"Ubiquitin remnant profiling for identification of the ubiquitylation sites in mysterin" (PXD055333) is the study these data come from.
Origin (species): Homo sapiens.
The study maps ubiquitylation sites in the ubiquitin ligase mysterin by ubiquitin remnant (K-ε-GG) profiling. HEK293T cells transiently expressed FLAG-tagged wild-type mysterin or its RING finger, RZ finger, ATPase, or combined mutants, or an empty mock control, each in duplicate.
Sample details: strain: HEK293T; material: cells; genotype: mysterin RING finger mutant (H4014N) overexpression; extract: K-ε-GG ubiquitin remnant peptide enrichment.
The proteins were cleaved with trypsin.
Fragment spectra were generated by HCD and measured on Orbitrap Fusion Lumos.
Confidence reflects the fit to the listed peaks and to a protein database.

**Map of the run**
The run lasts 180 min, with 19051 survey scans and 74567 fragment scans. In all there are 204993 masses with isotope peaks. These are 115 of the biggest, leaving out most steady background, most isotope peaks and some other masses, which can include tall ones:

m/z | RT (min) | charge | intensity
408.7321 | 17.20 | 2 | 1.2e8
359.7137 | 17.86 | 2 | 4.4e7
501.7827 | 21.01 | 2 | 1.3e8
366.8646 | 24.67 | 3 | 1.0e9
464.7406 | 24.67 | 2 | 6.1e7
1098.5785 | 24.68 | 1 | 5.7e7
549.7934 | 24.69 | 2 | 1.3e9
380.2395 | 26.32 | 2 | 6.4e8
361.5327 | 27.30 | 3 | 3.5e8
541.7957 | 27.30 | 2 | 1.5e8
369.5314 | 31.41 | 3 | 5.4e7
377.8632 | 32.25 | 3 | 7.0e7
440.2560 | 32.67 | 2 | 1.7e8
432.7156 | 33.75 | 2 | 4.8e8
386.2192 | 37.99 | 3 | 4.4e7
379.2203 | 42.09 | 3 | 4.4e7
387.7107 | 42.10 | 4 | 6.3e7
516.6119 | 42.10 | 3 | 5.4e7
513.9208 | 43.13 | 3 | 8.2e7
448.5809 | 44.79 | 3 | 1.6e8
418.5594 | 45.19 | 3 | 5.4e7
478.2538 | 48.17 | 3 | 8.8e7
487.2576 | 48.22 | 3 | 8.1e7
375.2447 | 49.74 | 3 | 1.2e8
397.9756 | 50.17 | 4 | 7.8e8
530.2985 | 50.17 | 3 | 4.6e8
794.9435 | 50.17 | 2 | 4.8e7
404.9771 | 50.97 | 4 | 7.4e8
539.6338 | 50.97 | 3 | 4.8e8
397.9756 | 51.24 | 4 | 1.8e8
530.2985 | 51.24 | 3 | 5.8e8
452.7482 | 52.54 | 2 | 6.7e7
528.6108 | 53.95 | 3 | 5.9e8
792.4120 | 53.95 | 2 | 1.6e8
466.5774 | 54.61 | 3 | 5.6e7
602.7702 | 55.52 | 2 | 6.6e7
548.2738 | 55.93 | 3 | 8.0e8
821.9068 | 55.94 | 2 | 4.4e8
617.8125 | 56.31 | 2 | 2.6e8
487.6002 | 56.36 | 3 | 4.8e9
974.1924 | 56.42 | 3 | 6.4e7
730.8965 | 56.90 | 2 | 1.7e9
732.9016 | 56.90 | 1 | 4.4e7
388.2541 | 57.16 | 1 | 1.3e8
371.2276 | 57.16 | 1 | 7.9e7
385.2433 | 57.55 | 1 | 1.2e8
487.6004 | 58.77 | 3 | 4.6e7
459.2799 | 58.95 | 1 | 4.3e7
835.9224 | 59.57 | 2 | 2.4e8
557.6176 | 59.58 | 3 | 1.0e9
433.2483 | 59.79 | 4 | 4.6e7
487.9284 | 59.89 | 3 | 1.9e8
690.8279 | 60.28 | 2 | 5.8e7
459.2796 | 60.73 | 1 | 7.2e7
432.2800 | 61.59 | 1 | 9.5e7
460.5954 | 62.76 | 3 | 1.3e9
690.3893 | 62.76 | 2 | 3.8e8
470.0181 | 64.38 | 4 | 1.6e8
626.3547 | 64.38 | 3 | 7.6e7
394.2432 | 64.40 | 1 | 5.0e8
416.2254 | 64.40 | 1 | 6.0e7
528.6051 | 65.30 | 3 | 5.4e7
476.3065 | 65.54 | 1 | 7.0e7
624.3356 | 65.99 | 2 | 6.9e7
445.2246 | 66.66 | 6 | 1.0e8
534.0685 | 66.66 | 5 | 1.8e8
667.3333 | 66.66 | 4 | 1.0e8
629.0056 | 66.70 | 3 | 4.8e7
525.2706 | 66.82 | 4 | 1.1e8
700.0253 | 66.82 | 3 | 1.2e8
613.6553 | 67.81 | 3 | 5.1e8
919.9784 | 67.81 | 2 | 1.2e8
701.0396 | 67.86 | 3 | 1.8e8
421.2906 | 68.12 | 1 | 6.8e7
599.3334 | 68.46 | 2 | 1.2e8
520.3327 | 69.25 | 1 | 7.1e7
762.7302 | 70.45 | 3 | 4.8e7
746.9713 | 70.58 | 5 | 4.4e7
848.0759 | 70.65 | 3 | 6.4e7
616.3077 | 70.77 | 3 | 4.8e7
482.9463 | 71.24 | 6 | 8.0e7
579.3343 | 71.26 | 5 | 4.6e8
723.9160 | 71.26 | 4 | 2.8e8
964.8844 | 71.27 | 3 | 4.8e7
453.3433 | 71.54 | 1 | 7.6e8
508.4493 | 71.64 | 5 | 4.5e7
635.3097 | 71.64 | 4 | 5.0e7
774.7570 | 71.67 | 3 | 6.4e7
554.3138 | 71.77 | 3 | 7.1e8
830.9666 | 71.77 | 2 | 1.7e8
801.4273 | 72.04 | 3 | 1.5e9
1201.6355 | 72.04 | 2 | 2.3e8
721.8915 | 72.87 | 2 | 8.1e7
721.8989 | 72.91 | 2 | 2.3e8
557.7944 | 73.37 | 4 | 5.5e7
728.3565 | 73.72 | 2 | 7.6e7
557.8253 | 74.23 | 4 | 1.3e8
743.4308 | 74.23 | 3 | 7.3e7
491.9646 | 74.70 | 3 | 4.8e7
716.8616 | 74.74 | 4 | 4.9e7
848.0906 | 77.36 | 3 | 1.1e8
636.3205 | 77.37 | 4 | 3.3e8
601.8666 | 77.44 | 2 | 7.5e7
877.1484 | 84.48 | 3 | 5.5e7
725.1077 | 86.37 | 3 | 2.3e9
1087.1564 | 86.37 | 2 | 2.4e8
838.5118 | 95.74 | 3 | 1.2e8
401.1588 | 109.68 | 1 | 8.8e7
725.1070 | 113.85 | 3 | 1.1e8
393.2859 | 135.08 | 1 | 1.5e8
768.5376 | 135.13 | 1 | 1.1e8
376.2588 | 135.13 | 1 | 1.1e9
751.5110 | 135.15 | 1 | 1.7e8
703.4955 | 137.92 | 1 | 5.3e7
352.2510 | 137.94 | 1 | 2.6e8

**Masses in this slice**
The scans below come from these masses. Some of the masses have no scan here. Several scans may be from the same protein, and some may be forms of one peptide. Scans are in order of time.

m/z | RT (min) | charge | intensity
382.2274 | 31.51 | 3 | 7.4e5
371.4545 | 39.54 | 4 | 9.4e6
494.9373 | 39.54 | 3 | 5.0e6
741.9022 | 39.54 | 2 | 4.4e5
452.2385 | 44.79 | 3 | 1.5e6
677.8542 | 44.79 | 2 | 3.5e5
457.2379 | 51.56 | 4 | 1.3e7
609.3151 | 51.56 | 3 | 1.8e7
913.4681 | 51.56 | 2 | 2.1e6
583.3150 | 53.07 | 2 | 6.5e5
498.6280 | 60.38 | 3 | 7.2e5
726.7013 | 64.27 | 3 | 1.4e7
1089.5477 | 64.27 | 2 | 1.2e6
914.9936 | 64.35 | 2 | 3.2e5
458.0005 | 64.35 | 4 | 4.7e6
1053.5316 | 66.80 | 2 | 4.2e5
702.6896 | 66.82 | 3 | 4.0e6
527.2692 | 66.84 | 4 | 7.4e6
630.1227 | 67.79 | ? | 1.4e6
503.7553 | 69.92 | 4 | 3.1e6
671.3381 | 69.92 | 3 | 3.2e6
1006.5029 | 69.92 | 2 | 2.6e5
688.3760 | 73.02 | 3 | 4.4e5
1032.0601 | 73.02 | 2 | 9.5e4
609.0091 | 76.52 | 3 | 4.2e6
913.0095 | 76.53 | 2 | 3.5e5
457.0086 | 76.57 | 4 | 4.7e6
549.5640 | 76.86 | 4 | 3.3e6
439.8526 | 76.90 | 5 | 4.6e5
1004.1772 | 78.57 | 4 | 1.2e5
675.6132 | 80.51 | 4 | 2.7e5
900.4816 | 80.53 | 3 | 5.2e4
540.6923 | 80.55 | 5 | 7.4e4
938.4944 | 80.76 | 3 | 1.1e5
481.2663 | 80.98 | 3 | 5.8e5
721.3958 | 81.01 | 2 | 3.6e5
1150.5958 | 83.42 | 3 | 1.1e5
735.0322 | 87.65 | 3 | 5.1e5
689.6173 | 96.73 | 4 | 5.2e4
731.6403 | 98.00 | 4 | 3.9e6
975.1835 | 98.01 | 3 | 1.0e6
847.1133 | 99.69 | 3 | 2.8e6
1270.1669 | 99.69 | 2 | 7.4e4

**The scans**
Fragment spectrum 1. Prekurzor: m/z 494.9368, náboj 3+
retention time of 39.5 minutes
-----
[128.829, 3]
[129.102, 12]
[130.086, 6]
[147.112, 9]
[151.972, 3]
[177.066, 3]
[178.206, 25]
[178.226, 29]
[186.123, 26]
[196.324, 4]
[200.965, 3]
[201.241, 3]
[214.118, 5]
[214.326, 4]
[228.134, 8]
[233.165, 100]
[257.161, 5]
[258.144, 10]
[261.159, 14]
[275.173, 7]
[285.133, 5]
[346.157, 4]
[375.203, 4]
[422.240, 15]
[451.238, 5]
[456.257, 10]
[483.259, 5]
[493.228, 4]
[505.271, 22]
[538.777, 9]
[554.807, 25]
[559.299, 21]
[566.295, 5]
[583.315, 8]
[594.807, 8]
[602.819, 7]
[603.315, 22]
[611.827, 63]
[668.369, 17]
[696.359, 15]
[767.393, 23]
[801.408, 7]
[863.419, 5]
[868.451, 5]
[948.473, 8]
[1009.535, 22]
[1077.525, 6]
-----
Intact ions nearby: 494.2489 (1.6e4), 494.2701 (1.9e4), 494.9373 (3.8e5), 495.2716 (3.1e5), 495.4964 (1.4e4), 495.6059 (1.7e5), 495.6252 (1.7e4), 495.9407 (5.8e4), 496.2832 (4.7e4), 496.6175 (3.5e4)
Call: FINVK[+114.0429]AHHFQK, confident
Matched peaks:
233.165	a2
611.827	y9++
186.123	internal-NV-CO
554.807	y8++
767.393	y6
603.315	y9-NH3++
1009.535	y7
505.271	y7++
559.299	y4
668.369	y10++
696.359	y5
422.240	y3
261.159	b2
129.102	y1-H2O
456.257	b4-H2O
258.144	y2-NH3
147.112	y1
228.134	internal-IN
275.173	y2
130.086	y1-NH3
214.118	internal-NV
285.133	internal-HF
257.161	y2-H2O
375.203	b3
493.228	internal-AHHF

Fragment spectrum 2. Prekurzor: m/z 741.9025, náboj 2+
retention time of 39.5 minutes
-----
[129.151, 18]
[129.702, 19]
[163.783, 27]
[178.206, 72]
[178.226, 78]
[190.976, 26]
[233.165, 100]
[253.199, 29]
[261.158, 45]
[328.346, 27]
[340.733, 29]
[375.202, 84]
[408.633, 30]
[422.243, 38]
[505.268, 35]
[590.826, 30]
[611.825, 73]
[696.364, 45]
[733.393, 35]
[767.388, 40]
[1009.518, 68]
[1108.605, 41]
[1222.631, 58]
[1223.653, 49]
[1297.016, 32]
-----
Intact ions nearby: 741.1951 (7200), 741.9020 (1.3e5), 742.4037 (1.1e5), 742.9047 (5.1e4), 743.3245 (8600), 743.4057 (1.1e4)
The same neutral mass as scan 1, at another charge and at about the same time. Recurring here: that scan's b2, b3, y3, y5, y6, y7, y7++ and y9++.
Call: FINVK[+114.0429]AHHFQK, confident
Matched peaks:
233.165	a2
375.202	b3
611.825	y9++
1009.518	y7
1222.631	y9
696.364	y5
261.158	b2
1108.605	y8
767.388	y6
422.243	y3
505.268	y7++
733.393	precursor-NH3++

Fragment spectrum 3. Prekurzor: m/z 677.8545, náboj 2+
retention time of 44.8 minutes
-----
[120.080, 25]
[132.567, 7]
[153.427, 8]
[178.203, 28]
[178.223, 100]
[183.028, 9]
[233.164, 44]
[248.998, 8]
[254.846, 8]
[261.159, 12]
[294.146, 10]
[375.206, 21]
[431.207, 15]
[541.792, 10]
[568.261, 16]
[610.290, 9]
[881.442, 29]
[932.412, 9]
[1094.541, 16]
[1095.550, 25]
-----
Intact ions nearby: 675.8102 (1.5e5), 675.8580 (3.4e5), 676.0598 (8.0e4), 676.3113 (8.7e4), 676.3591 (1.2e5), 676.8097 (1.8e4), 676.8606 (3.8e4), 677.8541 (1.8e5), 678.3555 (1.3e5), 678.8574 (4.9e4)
Against scan 1, this peptide measures about 128.09 Da lighter. The peaks in common include that scan's b2 and b3. Moved by the same mass: that scan's y3 to 294.146 (y2 here), y4 to 431.207 (y3 here), y5 to 568.261 (y4 here), y7 to 881.442 (y6 here).
Call: FINVK[+114.0429]AHHFQ, confident
Matched peaks:
233.164	a2
881.442	y6
120.080	imm F
375.206	b3
1094.541	y8
568.261	y4
431.207	y3
261.159	b2
294.146	y2

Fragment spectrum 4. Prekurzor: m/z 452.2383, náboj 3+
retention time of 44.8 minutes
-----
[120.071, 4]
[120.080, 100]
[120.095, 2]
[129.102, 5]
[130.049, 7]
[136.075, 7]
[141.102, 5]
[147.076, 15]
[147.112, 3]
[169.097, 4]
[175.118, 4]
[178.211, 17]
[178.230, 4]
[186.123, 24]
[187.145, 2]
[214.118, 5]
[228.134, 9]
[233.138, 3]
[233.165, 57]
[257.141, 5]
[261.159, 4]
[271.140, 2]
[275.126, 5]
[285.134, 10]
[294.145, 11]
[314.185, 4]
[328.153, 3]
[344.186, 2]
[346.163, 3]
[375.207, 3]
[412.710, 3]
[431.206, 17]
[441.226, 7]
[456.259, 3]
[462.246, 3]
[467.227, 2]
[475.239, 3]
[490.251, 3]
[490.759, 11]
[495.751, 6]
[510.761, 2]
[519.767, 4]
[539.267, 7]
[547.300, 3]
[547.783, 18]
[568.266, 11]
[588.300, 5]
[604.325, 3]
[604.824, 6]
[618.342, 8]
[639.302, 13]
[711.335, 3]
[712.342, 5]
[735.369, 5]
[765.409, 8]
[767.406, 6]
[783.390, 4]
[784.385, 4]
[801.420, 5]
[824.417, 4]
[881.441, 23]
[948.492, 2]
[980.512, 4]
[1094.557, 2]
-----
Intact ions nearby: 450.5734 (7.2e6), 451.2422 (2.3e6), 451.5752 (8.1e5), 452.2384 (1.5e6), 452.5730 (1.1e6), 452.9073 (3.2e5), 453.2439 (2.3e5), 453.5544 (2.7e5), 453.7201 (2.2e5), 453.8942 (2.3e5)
Same neutral mass as scan 3, in a different charge state and at about the same time. Recurring here: that scan's b2, b3, y2, y3, y4, y6 and y8.
Call: FINVK[+114.0429]AHHFQ, confident
Matched peaks:
120.080	imm F
233.165	a2
186.123	internal-NV-CO
881.441	y6
547.783	y8++
431.206	y3
147.076	y1
639.302	y5
294.145	y2
490.759	y7++
568.266	y4
285.134	internal-HF
228.134	internal-IN
441.226	y6++
539.267	y8-NH3++
130.049	y1-NH3
604.824	b9++
275.126	internal-HH
257.141	internal-HF-CO
588.300	internal-K[+114.0429]AHH
214.118	internal-NV
261.159	b2
980.512	y7
314.185	internal-K[+114.0429]A
456.259	b4-H2O
346.163	internal-AHH
375.207	b3
604.325	y9++
1094.557	y8

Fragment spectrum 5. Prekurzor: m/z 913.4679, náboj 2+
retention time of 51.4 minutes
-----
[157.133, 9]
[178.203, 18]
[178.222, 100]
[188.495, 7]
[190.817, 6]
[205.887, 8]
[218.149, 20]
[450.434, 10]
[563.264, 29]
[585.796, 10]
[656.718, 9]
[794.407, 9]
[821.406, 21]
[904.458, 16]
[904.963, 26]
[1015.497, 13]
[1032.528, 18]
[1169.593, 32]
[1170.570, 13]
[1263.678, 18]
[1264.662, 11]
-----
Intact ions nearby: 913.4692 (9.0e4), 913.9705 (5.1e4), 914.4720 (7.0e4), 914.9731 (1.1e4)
Call: ALTEELHQK[+114.0429]VSEEAK, fairly confident
Matched peaks:
1169.593	y9
563.264	y5
904.963	precursor-NH3++
821.406	y13++
218.149	y2
1032.528	y8
1263.678	b10
904.458	y7
1015.497	y8-NH3
1264.662	y10-H2O
794.407	b7
157.133	a2

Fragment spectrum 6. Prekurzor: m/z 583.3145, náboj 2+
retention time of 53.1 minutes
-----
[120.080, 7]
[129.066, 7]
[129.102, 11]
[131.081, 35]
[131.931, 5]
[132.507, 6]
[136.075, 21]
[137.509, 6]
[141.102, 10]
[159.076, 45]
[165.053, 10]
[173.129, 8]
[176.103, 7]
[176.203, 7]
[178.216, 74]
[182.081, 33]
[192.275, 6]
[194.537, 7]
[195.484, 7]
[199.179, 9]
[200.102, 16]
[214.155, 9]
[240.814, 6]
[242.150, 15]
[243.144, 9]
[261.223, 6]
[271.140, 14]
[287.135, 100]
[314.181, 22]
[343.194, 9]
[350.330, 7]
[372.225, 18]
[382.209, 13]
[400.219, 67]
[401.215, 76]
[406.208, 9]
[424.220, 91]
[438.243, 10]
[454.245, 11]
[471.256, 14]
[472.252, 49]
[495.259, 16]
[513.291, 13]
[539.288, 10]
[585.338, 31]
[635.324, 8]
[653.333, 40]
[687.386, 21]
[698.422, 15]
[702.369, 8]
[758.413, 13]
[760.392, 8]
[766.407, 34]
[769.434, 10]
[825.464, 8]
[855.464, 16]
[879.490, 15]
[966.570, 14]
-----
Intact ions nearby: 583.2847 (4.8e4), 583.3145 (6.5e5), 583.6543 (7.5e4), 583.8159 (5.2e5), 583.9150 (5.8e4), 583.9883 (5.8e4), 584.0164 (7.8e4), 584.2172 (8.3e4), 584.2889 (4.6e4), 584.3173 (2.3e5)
Call: SAQLIASAK[+114.0429]Y, confident
Matched peaks:
287.135	b3
424.220	y2
401.215	internal-SAK[+114.0429]
400.219	b4
472.252	internal-ASAK[+114.0429]
159.076	b2
653.333	y5
131.081	a2
766.407	y6
182.081	y1
314.181	internal-AK[+114.0429]
136.075	imm Y
372.225	a4
495.259	y3
200.102	internal-AQ
879.490	y7
242.150	internal-QL
382.209	b4-H2O
214.155	internal-QL-CO
406.208	y2-H2O
343.194	internal-IASA

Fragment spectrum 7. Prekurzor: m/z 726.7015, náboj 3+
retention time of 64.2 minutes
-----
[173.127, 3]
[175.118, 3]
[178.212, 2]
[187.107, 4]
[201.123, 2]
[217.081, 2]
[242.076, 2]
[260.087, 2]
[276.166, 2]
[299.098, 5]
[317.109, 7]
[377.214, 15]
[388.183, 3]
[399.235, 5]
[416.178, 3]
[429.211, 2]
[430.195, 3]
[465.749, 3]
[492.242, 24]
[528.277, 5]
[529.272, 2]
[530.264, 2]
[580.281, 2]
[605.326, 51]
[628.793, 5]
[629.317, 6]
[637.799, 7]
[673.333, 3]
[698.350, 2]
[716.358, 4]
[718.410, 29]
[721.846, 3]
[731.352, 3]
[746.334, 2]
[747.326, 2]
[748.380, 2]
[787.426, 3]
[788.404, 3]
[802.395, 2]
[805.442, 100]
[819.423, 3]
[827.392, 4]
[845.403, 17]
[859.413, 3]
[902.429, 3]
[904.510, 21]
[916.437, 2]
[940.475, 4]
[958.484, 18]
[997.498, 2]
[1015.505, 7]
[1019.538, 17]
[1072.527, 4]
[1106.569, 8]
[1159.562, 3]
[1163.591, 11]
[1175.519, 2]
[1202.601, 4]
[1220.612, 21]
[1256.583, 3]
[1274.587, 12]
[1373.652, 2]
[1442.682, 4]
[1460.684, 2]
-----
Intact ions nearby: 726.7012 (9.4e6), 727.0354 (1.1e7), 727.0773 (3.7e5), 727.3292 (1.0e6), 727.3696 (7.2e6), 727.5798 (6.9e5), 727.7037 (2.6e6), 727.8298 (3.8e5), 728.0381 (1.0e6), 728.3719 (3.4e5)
Call: VGK[+114.0429]ETSELGGSDVSILDTTR, confident
Matched peaks:
805.442	y7
605.326	y5
718.410	y6
492.242	y4
1220.612	y12
904.510	y8
958.484	b8
1019.538	y9
845.403	b7
377.214	y3
1274.587	b12
1163.591	y11
1106.569	y10
317.109	internal-GGSD
1015.505	b9
637.799	b12++
399.235	b3
528.277	b4
628.793	b12-H2O++
827.392	b7-H2O
1072.527	b10
716.358	b6
1442.682	b14-H2O
940.475	b8-H2O
1202.601	y12-H2O
187.107	internal-VS
173.127	internal-SI-CO
787.426	y7-H2O
1256.583	b12-H2O
1159.562	b11
175.118	y1
721.846	b14-H2O++
242.076	internal-GSD-H2O
217.081	internal-SE
260.087	internal-GSD
1373.652	b13
580.281	b11++
698.350	b6-H2O
276.166	y2
201.123	internal-SI
1460.684	b14
997.498	b9-H2O
429.211	internal-GK[+114.0429]E

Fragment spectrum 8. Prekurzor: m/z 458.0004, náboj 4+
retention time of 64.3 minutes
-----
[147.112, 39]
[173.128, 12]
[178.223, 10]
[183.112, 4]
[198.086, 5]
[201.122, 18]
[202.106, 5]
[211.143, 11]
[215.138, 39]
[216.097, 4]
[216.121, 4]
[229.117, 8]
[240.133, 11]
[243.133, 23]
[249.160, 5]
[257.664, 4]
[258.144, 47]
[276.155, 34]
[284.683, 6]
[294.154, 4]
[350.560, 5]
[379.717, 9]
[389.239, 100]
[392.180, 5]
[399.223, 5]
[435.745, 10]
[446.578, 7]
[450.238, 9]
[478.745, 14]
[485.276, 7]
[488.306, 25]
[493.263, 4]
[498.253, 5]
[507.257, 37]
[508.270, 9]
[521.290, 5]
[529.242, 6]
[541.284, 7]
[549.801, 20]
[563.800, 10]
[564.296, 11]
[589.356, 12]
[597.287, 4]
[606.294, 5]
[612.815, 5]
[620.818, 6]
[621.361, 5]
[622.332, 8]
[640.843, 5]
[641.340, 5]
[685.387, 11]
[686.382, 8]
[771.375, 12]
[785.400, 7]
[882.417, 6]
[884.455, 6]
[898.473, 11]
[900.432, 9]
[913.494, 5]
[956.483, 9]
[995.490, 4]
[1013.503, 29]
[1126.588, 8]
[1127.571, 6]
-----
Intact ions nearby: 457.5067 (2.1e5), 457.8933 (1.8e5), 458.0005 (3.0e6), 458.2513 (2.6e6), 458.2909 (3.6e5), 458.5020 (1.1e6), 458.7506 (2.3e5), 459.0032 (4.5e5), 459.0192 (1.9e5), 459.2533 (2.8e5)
Call: LEK[+114.0429]HYLDINTVLEK, confident
Matched peaks:
389.239	y3
258.144	y2-H2O
215.138	a2
147.112	y1
507.257	b7++
276.155	y2
1013.503	b7
488.306	y4
243.133	b2
201.122	internal-TV
589.356	y5
173.128	internal-TV-CO
564.296	b8++ isotope
898.473	b6
685.387	y6-H2O
563.800	b8++
229.117	internal-LD
622.332	b4
1126.588	b8
485.276	b3
785.400	b5
620.818	b9++
529.242	internal-HYLD
498.253	b7-H2O++
198.086	internal-NT-H2O
392.180	internal-YLD
913.494	y8-H2O
995.490	b7-H2O
216.097	internal-NT
183.112	internal-TV-H2O

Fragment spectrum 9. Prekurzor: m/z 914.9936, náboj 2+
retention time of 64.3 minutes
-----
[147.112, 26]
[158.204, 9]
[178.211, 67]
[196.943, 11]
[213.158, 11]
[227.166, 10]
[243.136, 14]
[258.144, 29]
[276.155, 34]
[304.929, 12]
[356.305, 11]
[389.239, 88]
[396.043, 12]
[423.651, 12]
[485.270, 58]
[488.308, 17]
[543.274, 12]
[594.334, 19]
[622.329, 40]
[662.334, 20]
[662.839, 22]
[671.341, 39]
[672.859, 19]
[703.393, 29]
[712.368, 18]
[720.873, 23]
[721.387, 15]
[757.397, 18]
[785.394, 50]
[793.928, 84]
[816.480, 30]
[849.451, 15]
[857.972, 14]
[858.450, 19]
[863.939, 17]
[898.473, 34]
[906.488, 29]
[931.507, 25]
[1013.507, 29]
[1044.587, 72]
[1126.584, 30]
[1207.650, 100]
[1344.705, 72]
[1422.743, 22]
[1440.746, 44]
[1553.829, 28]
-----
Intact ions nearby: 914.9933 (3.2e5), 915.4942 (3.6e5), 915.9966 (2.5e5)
The same neutral mass as scan 8, in a different charge state and at about the same time. Shared peaks include scan 8's b5, b6, b7, b8, y1, y2, y3 and y4.
Call: LEK[+114.0429]HYLDINTVLEK, confident
Matched peaks:
1207.650	y10
389.239	y3
793.928	y12++
1044.587	y9
1344.705	y11
485.270	b3
785.394	b5
1440.746	b11
622.329	b4
671.341	b10++
276.155	y2
898.473	b6
1126.584	b8
816.480	y7
258.144	y2-H2O
1013.507	b7
703.393	y6
1553.829	b12
147.112	y1
931.507	y8
720.873	b11++
662.839	b10-H2O++ isotope
1422.743	b11-H2O
662.334	b10-H2O++
594.334	a4
672.859	y11++
858.450	y13++
712.368	b11-NH3++
757.397	a5
488.308	y4
849.451	y13-H2O++
243.136	b2
213.158	internal-VL

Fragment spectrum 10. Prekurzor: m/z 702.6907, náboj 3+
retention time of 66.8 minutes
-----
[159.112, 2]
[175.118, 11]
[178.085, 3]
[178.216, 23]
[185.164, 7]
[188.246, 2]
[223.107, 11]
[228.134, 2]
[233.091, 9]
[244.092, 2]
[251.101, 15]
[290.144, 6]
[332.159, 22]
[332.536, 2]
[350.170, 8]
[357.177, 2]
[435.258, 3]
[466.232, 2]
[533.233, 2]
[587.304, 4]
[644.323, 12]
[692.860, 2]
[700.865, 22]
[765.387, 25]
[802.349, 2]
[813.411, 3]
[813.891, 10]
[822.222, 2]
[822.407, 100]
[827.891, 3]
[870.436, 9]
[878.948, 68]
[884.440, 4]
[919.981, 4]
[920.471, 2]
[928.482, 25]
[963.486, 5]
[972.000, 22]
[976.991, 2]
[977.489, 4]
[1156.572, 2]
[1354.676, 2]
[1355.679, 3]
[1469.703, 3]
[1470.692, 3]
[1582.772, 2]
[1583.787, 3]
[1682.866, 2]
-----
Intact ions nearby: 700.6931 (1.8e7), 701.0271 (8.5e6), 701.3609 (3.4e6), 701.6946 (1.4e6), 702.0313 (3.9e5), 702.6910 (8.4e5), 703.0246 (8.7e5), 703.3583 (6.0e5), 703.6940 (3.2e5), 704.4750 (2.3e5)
Call: YSVINEINK[+114.0429]IRENEDR, confident
Matched peaks:
822.407	y12++
878.948	y13++
928.482	y14++
765.387	y11++
972.000	y15++
332.159	b3-H2O
700.865	y10++
251.101	b2
644.323	y9++
175.118	y1
223.107	a2
813.891	y12-NH3++
233.091	b2-H2O
870.436	y13-NH3++
350.170	b3
290.144	y2
963.486	y15-NH3++
587.304	y8++
357.177	internal-INE
466.232	y7++
244.092	internal-NE
1156.572	y8-NH3
533.233	y4
228.134	internal-IN

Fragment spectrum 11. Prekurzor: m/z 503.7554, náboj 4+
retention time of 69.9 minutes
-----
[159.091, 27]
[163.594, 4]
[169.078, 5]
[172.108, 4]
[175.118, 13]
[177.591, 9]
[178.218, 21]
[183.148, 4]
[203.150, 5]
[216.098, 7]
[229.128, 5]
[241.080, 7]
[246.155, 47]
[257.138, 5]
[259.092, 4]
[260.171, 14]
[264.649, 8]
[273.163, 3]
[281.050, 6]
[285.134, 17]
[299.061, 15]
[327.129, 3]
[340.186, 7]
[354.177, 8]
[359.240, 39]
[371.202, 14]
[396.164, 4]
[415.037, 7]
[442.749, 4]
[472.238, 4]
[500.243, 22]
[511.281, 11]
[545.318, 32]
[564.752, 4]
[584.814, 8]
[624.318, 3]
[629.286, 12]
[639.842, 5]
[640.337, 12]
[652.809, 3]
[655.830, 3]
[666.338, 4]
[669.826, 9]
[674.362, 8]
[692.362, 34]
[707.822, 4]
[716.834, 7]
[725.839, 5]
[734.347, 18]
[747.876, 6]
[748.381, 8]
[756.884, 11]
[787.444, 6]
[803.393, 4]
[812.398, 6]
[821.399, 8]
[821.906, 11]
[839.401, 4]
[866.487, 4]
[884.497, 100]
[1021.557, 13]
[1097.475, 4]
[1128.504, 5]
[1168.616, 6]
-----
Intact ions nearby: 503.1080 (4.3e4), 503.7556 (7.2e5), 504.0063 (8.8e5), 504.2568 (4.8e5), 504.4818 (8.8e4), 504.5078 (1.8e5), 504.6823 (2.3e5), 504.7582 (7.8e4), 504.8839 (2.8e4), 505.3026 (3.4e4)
Call: K[+114.0429]QEESQFHPLEWLAR, confident
Matched peaks:
884.497	y7
246.155	y2
359.240	y3
692.362	y11++
545.318	y4
159.091	imm W
500.243	b3
734.347	b11++
285.134	internal-FH
371.202	b2
1021.557	y8
175.118	y1
629.286	b4
640.337	y10-NH3++
511.281	y8++
756.884	y12++
821.906	y13++ isotope
177.591	b2-NH3++
669.826	b10++
584.814	y9++
264.649	y4-NH3++
674.362	y5
354.177	b2-NH3
748.381	y12-H2O++ isotope
821.399	y13++
241.080	internal-EE-H2O
340.186	internal-PLE
216.098	internal-SQ
812.398	y13-H2O++
747.876	y12-H2O++
787.444	y6
1168.616	y9
639.842	y10-H2O++
257.138	internal-FH-CO
1128.504	b8
229.128	y2-NH3
725.839	b11-NH3++
442.749	y7++
259.092	internal-EE
866.487	y7-H2O
564.752	b8++
273.163	y4++

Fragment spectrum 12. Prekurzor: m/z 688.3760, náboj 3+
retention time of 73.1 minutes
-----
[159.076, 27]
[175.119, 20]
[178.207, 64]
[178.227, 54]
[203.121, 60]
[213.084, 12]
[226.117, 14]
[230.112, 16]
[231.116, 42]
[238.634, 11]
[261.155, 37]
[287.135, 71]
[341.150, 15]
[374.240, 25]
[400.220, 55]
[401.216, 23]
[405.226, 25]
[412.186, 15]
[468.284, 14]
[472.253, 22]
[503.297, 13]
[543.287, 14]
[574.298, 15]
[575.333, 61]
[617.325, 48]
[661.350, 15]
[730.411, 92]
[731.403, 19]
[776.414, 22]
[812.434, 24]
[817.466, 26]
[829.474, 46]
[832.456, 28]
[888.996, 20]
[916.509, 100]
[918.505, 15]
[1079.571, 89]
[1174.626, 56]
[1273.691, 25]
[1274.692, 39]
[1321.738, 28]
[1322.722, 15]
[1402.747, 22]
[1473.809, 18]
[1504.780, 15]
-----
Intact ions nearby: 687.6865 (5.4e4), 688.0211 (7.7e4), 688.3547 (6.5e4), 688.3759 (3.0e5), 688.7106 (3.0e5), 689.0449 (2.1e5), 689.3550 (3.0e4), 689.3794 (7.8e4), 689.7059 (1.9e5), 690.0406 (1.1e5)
Compared with scan 6, the neutral mass is about 897.49 Da heavier. The peaks in common include scan 6's b2, b3 and b4. Moved by the same mass: scan 6's y1 to 1079.571 (y9 here).
Call: SAQLIASAK[+114.0429]YSVINEINK, confident
Matched peaks:
916.509	y8
730.411	y6
1079.571	y9
287.135	b3
400.220	b4
617.325	y5
829.474	y7
261.155	y2
832.456	y14++
159.076	b2
374.240	y3
401.216	internal-SAK[+114.0429]
472.253	internal-ASAK[+114.0429]
888.996	y15++
230.112	internal-ASA
661.350	y10++

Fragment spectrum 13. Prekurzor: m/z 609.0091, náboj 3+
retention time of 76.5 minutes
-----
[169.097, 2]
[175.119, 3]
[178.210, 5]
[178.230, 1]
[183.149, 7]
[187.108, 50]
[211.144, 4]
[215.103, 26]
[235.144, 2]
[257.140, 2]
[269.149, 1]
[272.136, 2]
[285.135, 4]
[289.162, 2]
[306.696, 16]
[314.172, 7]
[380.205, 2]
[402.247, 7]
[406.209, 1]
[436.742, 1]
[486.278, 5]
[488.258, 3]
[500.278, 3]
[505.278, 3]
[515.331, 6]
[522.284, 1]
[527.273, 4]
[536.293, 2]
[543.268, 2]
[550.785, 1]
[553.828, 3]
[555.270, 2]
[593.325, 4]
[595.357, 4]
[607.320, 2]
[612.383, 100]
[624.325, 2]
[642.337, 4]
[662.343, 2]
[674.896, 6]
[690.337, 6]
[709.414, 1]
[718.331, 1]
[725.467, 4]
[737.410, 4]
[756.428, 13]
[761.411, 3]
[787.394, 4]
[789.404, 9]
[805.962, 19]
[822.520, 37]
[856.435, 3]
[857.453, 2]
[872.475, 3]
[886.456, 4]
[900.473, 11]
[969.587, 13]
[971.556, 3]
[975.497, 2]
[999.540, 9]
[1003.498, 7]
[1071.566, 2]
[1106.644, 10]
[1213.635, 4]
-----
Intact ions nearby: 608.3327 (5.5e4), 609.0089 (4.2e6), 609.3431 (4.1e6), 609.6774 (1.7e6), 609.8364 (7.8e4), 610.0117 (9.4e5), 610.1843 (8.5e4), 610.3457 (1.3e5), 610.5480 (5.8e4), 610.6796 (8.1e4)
Call: DVVYK[+114.0429]HFPIPLINR, confident
Matched peaks:
612.383	y5
187.108	a2
822.520	y7
215.103	b2
805.962	y12++
306.696	y5++
969.587	y8
756.428	y11++
1106.644	y9
1003.498	b7
183.149	internal-PI-CO
314.172	b3
402.247	y3
515.331	y4
690.337	internal-YK[+114.0429]HF
674.896	y10++
1213.635	b9
211.144	internal-PI
595.357	y5-NH3
285.135	internal-HF
642.337	internal-VYK[+114.0429]H
527.273	internal-K[+114.0429]HF
725.467	y6
175.119	y1
856.435	b6
553.828	y9++
505.278	internal-VYK[+114.0429]
543.268	internal-YK[+114.0429]H
380.205	internal-K[+114.0429]H
289.162	y2
272.136	y2-NH3
257.140	internal-HF-CO
624.325	internal-K[+114.0429]HFP
607.320	b9++
406.209	internal-YK[+114.0429]
550.785	b8++

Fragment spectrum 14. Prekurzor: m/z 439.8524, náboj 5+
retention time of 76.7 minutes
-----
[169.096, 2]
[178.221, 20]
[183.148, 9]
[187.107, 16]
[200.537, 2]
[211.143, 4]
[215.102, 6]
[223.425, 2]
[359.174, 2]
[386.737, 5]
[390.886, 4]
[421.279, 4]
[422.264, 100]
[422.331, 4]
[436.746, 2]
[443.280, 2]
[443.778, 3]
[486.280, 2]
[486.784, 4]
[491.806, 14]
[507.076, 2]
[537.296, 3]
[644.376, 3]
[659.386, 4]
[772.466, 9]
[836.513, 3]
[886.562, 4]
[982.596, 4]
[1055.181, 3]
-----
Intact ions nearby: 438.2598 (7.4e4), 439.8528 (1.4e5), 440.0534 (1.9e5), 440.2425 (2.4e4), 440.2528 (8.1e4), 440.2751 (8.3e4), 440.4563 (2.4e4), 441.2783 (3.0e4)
Relative to scan 13, the neutral mass is about 370.22 Da heavier. Shared peaks include scan 13's b2. Moved by the same mass, divided by the ion's charge: scan 13's y2 to 659.386 (y5 here), y3 to 772.466 (y6 here), y5 to 982.596 (y8 here), y5++ to 491.806 (y8++ here).
Call: DVVYK[+114.0429]HFPIPLINRLEK, fairly confident
Matched peaks:
187.107	a2
491.806	y8++
772.466	y6
215.102	b2
386.737	y6++
659.386	y5
982.596	y8
421.279	internal-PIPL
443.280	y7++

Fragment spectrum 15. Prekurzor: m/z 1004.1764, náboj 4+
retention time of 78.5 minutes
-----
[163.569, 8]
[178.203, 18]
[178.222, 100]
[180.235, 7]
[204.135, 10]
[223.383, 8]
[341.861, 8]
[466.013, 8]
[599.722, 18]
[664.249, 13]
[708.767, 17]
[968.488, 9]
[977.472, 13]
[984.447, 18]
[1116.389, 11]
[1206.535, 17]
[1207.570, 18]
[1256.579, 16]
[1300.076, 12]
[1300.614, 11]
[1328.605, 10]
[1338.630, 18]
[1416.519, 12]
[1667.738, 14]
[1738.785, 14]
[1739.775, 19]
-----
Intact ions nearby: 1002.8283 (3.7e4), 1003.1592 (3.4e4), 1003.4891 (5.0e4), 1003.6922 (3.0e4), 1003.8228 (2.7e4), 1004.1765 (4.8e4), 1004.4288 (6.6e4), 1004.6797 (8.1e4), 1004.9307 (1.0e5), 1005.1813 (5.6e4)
Call: AEDGHEEAM[+15.9949]ETEASTSGEVAEVAEEAMETESSEK[+114.0429]VGK, tentative
Matched peaks:
1739.775	y15 isotope
1338.630	y11
599.722	b11-H2O++
1207.570	y10
708.767	b13++
1738.785	y15
1667.738	y14
664.249	b12-H2O++
977.472	y8
1416.519	b13
204.135	y2

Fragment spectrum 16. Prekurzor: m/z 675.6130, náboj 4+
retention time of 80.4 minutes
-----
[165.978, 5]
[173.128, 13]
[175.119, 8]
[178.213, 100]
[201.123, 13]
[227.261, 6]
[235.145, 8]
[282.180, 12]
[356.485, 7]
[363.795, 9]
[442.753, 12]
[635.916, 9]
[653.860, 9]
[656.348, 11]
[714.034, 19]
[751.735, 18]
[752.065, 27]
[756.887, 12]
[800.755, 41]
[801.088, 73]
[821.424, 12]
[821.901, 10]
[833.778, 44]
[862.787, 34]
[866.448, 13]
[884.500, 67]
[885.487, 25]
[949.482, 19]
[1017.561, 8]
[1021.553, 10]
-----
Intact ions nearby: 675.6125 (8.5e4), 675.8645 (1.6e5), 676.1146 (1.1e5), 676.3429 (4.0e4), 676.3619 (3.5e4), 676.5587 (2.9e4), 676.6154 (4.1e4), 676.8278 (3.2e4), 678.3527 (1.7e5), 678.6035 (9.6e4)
Relative to scan 11, this peptide measures about 687.43 Da heavier. Shared peaks include that scan's y1, y7, y7++, y8 and y12++.
Call: LSVFLK[+114.0429]KQEESQFHPLEWLAR, fairly confident; else LSVFLKK[+114.0429]QEESQFHPLEWLAR, doubtful
Matched peaks for the first candidate:
801.088	y18+++ isotope
884.500	y7
833.778	y19+++
800.755	y18+++
862.787	y20+++
752.065	y17+++ isotope
714.034	y16+++
949.482	y15++
751.735	y17+++
201.123	b2
173.128	a2
282.180	b3-H2O
756.887	y12++
442.753	y7++
656.348	y5-H2O
1021.553	y8
175.119	y1

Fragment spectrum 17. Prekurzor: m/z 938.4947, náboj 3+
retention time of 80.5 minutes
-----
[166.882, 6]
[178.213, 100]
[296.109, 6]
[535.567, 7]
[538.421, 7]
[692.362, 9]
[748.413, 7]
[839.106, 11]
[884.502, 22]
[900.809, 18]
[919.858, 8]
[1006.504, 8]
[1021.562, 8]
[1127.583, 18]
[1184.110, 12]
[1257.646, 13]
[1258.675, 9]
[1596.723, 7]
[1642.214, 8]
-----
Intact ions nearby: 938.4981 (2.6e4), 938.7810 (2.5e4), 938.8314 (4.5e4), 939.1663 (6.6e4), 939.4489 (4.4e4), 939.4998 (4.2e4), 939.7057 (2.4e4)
Call: LSVFLK[+114.0429]K[+114.0429]QEESQFHPLEWLAR, tentative
Matched peaks:
884.502	y7
1127.583	y16++
900.809	y20+++
1257.646	y18++
1184.110	y17++
692.362	y11++
1006.504	y15++
1021.562	y8

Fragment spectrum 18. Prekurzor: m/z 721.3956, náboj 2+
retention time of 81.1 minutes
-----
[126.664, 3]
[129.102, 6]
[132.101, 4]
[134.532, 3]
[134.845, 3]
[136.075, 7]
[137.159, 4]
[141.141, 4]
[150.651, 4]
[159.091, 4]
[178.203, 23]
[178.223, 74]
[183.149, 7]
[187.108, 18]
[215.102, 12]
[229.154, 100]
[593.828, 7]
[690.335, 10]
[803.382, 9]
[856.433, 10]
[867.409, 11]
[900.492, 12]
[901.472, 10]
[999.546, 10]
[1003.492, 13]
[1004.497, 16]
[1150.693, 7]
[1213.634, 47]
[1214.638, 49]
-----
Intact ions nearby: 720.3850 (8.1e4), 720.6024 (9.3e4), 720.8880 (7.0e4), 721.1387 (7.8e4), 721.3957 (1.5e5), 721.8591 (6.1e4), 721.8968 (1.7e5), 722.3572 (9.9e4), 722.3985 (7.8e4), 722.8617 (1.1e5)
Compared with scan 13, the neutral mass is about 383.23 Da lighter. The peaks in common include scan 13's b2, b6, b7 and b9. Shifted by that mass: scan 13's y4 to 132.101 (y1 here), y5 to 229.154 (y2 here).
Call: DVVYK[+114.0429]HFPIPL, confident
Matched peaks:
229.154	y2
1214.638	b9 isotope
1213.634	b9
187.108	a2
1004.497	b7 isotope
1003.492	b7
215.102	b2
690.335	internal-YK[+114.0429]HF
856.433	b6
136.075	imm Y
132.101	y1

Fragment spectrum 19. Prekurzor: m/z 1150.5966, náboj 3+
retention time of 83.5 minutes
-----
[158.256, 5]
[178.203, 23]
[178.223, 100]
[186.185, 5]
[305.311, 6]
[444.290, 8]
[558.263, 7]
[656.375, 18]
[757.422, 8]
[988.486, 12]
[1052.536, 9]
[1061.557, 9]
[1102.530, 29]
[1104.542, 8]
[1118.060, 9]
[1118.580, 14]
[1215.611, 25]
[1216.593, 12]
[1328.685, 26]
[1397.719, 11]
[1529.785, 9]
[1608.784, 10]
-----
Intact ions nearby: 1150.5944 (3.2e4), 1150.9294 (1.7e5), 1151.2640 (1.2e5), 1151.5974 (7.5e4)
Call: ALTEELHQK[+114.0429]VSEEAK[+114.0429]SILLNC[+57.0215]ATPDAVVR, doubtful
Matched peaks:
1102.530	y10
1328.685	y12
1215.611	y11
656.375	y6
988.486	y9
1397.719	b23++
1608.784	b13
1061.557	b17++
1052.536	b17-H2O++
757.422	y7
444.290	y4

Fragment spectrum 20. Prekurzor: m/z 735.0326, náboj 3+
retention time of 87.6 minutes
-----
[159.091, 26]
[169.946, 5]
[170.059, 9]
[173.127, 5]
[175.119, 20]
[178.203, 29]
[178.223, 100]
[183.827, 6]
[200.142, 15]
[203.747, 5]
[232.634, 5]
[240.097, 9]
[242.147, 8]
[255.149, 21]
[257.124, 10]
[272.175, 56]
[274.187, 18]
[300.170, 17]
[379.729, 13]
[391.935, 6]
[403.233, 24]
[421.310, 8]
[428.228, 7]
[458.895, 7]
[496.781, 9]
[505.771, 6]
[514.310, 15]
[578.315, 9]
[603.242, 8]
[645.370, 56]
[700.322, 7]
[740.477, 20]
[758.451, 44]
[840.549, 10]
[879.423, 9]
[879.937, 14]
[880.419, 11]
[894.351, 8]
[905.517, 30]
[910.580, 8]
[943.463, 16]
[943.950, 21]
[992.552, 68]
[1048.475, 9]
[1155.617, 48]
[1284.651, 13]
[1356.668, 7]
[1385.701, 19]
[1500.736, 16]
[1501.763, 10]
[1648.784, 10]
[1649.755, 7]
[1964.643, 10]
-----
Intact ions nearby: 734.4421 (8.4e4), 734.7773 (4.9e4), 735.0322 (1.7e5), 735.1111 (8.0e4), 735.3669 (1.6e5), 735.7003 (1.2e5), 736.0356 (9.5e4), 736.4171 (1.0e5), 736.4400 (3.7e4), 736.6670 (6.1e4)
Call: WLQQFDTEYSFLK[+114.0429]EVR, confident
Matched peaks:
992.552	y7
272.175	a2
645.370	y4
1155.617	y8
758.451	y5
905.517	y6
159.091	imm W
403.233	y3
943.950	y14-NH3++
175.119	y1
1385.701	y10
274.187	y2
300.170	b2
1500.736	y11
943.463	y14-H2O++
1284.651	y9
379.729	y5++
257.124	internal-QQ
578.315	y8++
1048.475	b8
496.781	y7++
879.423	y13-H2O++
428.228	b3

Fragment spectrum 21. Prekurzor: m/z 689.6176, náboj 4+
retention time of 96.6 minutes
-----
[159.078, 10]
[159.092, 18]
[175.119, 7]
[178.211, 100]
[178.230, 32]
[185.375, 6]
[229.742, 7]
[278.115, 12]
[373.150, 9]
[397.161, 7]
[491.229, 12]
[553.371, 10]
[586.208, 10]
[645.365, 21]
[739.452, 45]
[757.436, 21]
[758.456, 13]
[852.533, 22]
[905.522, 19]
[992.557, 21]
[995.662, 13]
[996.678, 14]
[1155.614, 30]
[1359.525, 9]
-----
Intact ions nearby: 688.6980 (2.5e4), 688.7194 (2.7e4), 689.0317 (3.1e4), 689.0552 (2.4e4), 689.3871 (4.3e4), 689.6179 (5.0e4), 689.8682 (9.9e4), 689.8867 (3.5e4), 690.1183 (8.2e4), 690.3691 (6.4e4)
Compared with scan 20, the neutral mass is about 552.37 Da heavier. Recurring here: scan 20's y1, y4, y5, y6, y7 and y8. Shifted by that mass: that scan's b2 to 852.533 (b7 here).
Call: KPTLLWLQQFDTEYSFLK[+114.0429]EVR, fairly confident
Matched peaks:
739.452	b6
1155.614	y8
852.533	b7
645.365	y4
992.557	y7
905.522	y6
159.092	imm W
758.456	y5
553.371	b5
175.119	y1

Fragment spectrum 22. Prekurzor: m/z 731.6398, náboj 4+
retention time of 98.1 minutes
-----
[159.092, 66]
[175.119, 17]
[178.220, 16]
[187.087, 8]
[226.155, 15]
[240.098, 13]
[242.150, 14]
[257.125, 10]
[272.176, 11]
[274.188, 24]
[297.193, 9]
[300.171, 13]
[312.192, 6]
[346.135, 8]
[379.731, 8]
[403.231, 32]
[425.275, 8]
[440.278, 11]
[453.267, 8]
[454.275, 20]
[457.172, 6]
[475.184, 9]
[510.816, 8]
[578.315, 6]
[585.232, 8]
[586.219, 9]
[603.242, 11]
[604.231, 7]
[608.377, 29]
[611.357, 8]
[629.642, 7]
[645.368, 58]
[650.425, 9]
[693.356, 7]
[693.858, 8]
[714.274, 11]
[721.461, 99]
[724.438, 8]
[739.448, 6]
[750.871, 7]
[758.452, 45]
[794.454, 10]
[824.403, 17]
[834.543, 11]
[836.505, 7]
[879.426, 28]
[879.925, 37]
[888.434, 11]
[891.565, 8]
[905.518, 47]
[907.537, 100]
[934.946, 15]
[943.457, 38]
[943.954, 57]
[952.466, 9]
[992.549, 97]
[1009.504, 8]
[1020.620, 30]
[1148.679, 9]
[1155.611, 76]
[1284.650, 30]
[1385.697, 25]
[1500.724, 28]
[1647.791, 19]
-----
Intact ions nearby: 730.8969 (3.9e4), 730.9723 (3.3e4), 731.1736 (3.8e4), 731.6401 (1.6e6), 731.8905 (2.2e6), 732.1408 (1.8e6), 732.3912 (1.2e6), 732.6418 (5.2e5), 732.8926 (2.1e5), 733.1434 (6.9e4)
Against scan 21, the neutral mass is about 168.09 Da heavier. Shared peaks include that scan's y1, y4, y5, y6, y7 and y8. Moved by the same mass: scan 21's b5 to 721.461 (b7 here), b6 to 907.537 (b8 here), b7 to 1020.620 (b9 here).
Call: APKPTLLWLQQFDTEYSFLK[+114.0429]EVR, confident
Matched peaks:
907.537	b8
721.461	b7
992.549	y7
1155.611	y8
159.092	imm W
645.368	y4
943.954	y14-NH3++
905.518	y6
758.452	y5
943.457	y14-H2O++
879.925	y13-NH3++
403.231	y3
1020.620	b9
1284.650	y9
608.377	b6
1500.724	y11
879.426	y13-H2O++
1385.697	y10
274.188	y2
454.275	b8++
1647.791	y12
824.403	y12++
175.119	y1
226.155	internal-PK
242.150	internal-LQ
300.171	internal-LW
888.434	y13++
272.176	internal-LW-CO
257.125	internal-QQ
650.425	internal-PKPTLL
952.466	y14++
297.193	b3
1148.679	b10
425.275	internal-PTLL
379.731	y5++
453.267	y6++
611.357	internal-PTLLW
510.816	b9++
724.438	internal-PTLLWL
693.858	y10++ isotope
750.871	y11++
693.356	y10++
578.315	y8++
312.192	internal-PTL

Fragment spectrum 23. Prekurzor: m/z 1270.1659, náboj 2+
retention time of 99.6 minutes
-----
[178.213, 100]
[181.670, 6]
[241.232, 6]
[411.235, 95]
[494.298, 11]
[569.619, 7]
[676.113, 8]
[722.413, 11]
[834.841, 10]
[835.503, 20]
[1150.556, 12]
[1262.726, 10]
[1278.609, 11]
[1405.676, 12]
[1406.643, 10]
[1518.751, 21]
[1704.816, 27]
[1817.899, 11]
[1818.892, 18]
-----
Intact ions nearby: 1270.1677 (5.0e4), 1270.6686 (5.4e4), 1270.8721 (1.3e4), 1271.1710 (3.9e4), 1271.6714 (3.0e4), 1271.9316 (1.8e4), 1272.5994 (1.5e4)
Call: APK[+114.0429]PTLLWLQQFDTEYSFLK, fairly confident
Matched peaks:
411.235	b3
1704.816	y13
1518.751	y12
835.503	b7
1818.892	y14 isotope
1405.676	y11
1817.899	y14
494.298	y4
722.413	b6
1262.726	b10

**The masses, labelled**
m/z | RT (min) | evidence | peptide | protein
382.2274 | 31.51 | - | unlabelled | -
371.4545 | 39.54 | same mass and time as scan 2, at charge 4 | FINVK[+114.0429]AHHFQK | RNF213
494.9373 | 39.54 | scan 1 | FINVK[+114.0429]AHHFQK | RNF213
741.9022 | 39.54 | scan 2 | FINVK[+114.0429]AHHFQK | RNF213
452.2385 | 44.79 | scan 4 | FINVK[+114.0429]AHHFQ | RNF213
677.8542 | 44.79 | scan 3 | FINVK[+114.0429]AHHFQ | RNF213
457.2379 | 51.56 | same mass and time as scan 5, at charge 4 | ALTEELHQK[+114.0429]VSEEAK | RNF213
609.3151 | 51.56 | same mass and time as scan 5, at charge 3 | ALTEELHQK[+114.0429]VSEEAK | RNF213
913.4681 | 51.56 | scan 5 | ALTEELHQK[+114.0429]VSEEAK | RNF213
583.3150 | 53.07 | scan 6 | SAQLIASAK[+114.0429]Y | RNF213
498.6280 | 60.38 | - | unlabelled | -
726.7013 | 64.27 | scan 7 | VGK[+114.0429]ETSELGGSDVSILDTTR | RNF213
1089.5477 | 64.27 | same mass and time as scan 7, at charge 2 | VGK[+114.0429]ETSELGGSDVSILDTTR | RNF213
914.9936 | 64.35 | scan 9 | LEK[+114.0429]HYLDINTVLEK | RNF213
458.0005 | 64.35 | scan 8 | LEK[+114.0429]HYLDINTVLEK | RNF213
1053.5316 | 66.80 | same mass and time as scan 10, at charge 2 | YSVINEINK[+114.0429]IRENEDR | RNF213
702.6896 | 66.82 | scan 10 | YSVINEINK[+114.0429]IRENEDR | RNF213
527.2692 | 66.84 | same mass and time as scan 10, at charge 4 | YSVINEINK[+114.0429]IRENEDR | RNF213
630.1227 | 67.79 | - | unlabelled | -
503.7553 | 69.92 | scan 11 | K[+114.0429]QEESQFHPLEWLAR | RNF213
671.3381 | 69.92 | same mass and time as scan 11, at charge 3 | K[+114.0429]QEESQFHPLEWLAR | RNF213
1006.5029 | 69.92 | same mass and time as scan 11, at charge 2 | K[+114.0429]QEESQFHPLEWLAR | RNF213
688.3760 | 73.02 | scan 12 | SAQLIASAK[+114.0429]YSVINEINK | RNF213
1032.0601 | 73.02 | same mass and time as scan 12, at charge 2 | SAQLIASAK[+114.0429]YSVINEINK | RNF213
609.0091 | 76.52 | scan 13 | DVVYK[+114.0429]HFPIPLINR | RNF213
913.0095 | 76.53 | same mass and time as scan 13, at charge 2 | DVVYK[+114.0429]HFPIPLINR | RNF213
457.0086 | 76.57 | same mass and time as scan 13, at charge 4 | DVVYK[+114.0429]HFPIPLINR | RNF213
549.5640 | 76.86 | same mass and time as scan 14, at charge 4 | DVVYK[+114.0429]HFPIPLINRLEK | RNF213
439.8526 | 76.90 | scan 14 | DVVYK[+114.0429]HFPIPLINRLEK | RNF213
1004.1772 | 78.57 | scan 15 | AEDGHEEAM[+15.9949]ETEASTSGEVAEVAEEAMETESSEK[+114.0429]VGK (uncertain) | RNF213, if the peptide is right
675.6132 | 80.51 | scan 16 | LSVFLK[+114.0429]KQEESQFHPLEWLAR (site uncertain) | RNF213
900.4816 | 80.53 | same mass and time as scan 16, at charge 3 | LSVFLK[+114.0429]KQEESQFHPLEWLAR (site uncertain) | RNF213
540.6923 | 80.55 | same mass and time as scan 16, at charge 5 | LSVFLK[+114.0429]KQEESQFHPLEWLAR (site uncertain) | RNF213
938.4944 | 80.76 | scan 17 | LSVFLK[+114.0429]K[+114.0429]QEESQFHPLEWLAR (only a guess) | RNF213, if the peptide is right
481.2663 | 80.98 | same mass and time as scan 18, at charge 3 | DVVYK[+114.0429]HFPIPL | RNF213
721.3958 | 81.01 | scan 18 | DVVYK[+114.0429]HFPIPL | RNF213
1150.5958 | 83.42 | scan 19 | ALTEELHQK[+114.0429]VSEEAK[+114.0429]SILLNC[+57.0215]ATPDAVVR (only a guess) | RNF213, if the peptide is right
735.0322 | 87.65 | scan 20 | WLQQFDTEYSFLK[+114.0429]EVR | RNF213
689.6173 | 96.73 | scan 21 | KPTLLWLQQFDTEYSFLK[+114.0429]EVR | RNF213
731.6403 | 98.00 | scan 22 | APKPTLLWLQQFDTEYSFLK[+114.0429]EVR | RNF213
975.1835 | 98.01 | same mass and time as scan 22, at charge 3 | APKPTLLWLQQFDTEYSFLK[+114.0429]EVR | RNF213
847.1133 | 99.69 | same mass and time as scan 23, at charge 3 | APK[+114.0429]PTLLWLQQFDTEYSFLK | RNF213
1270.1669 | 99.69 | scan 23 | APK[+114.0429]PTLLWLQQFDTEYSFLK | RNF213

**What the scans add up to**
- Scans 1, 2, 3, 4, 5, 6, 7, 8, 9, 10, 11, 12, 13, 14, 16, 18, 20, 21, 22 and 23: 17 peptides of E3 ubiquitin-protein ligase RNF213 (RNF213, Q63HN8). These scans cover residues 3155-3182, 3198-3208, 3241-3255, 3341-3363, 3387-3411, 3515-3534 and 3586-3606 of its 5207 residues. Scans 15, 17 and 19 may belong here too.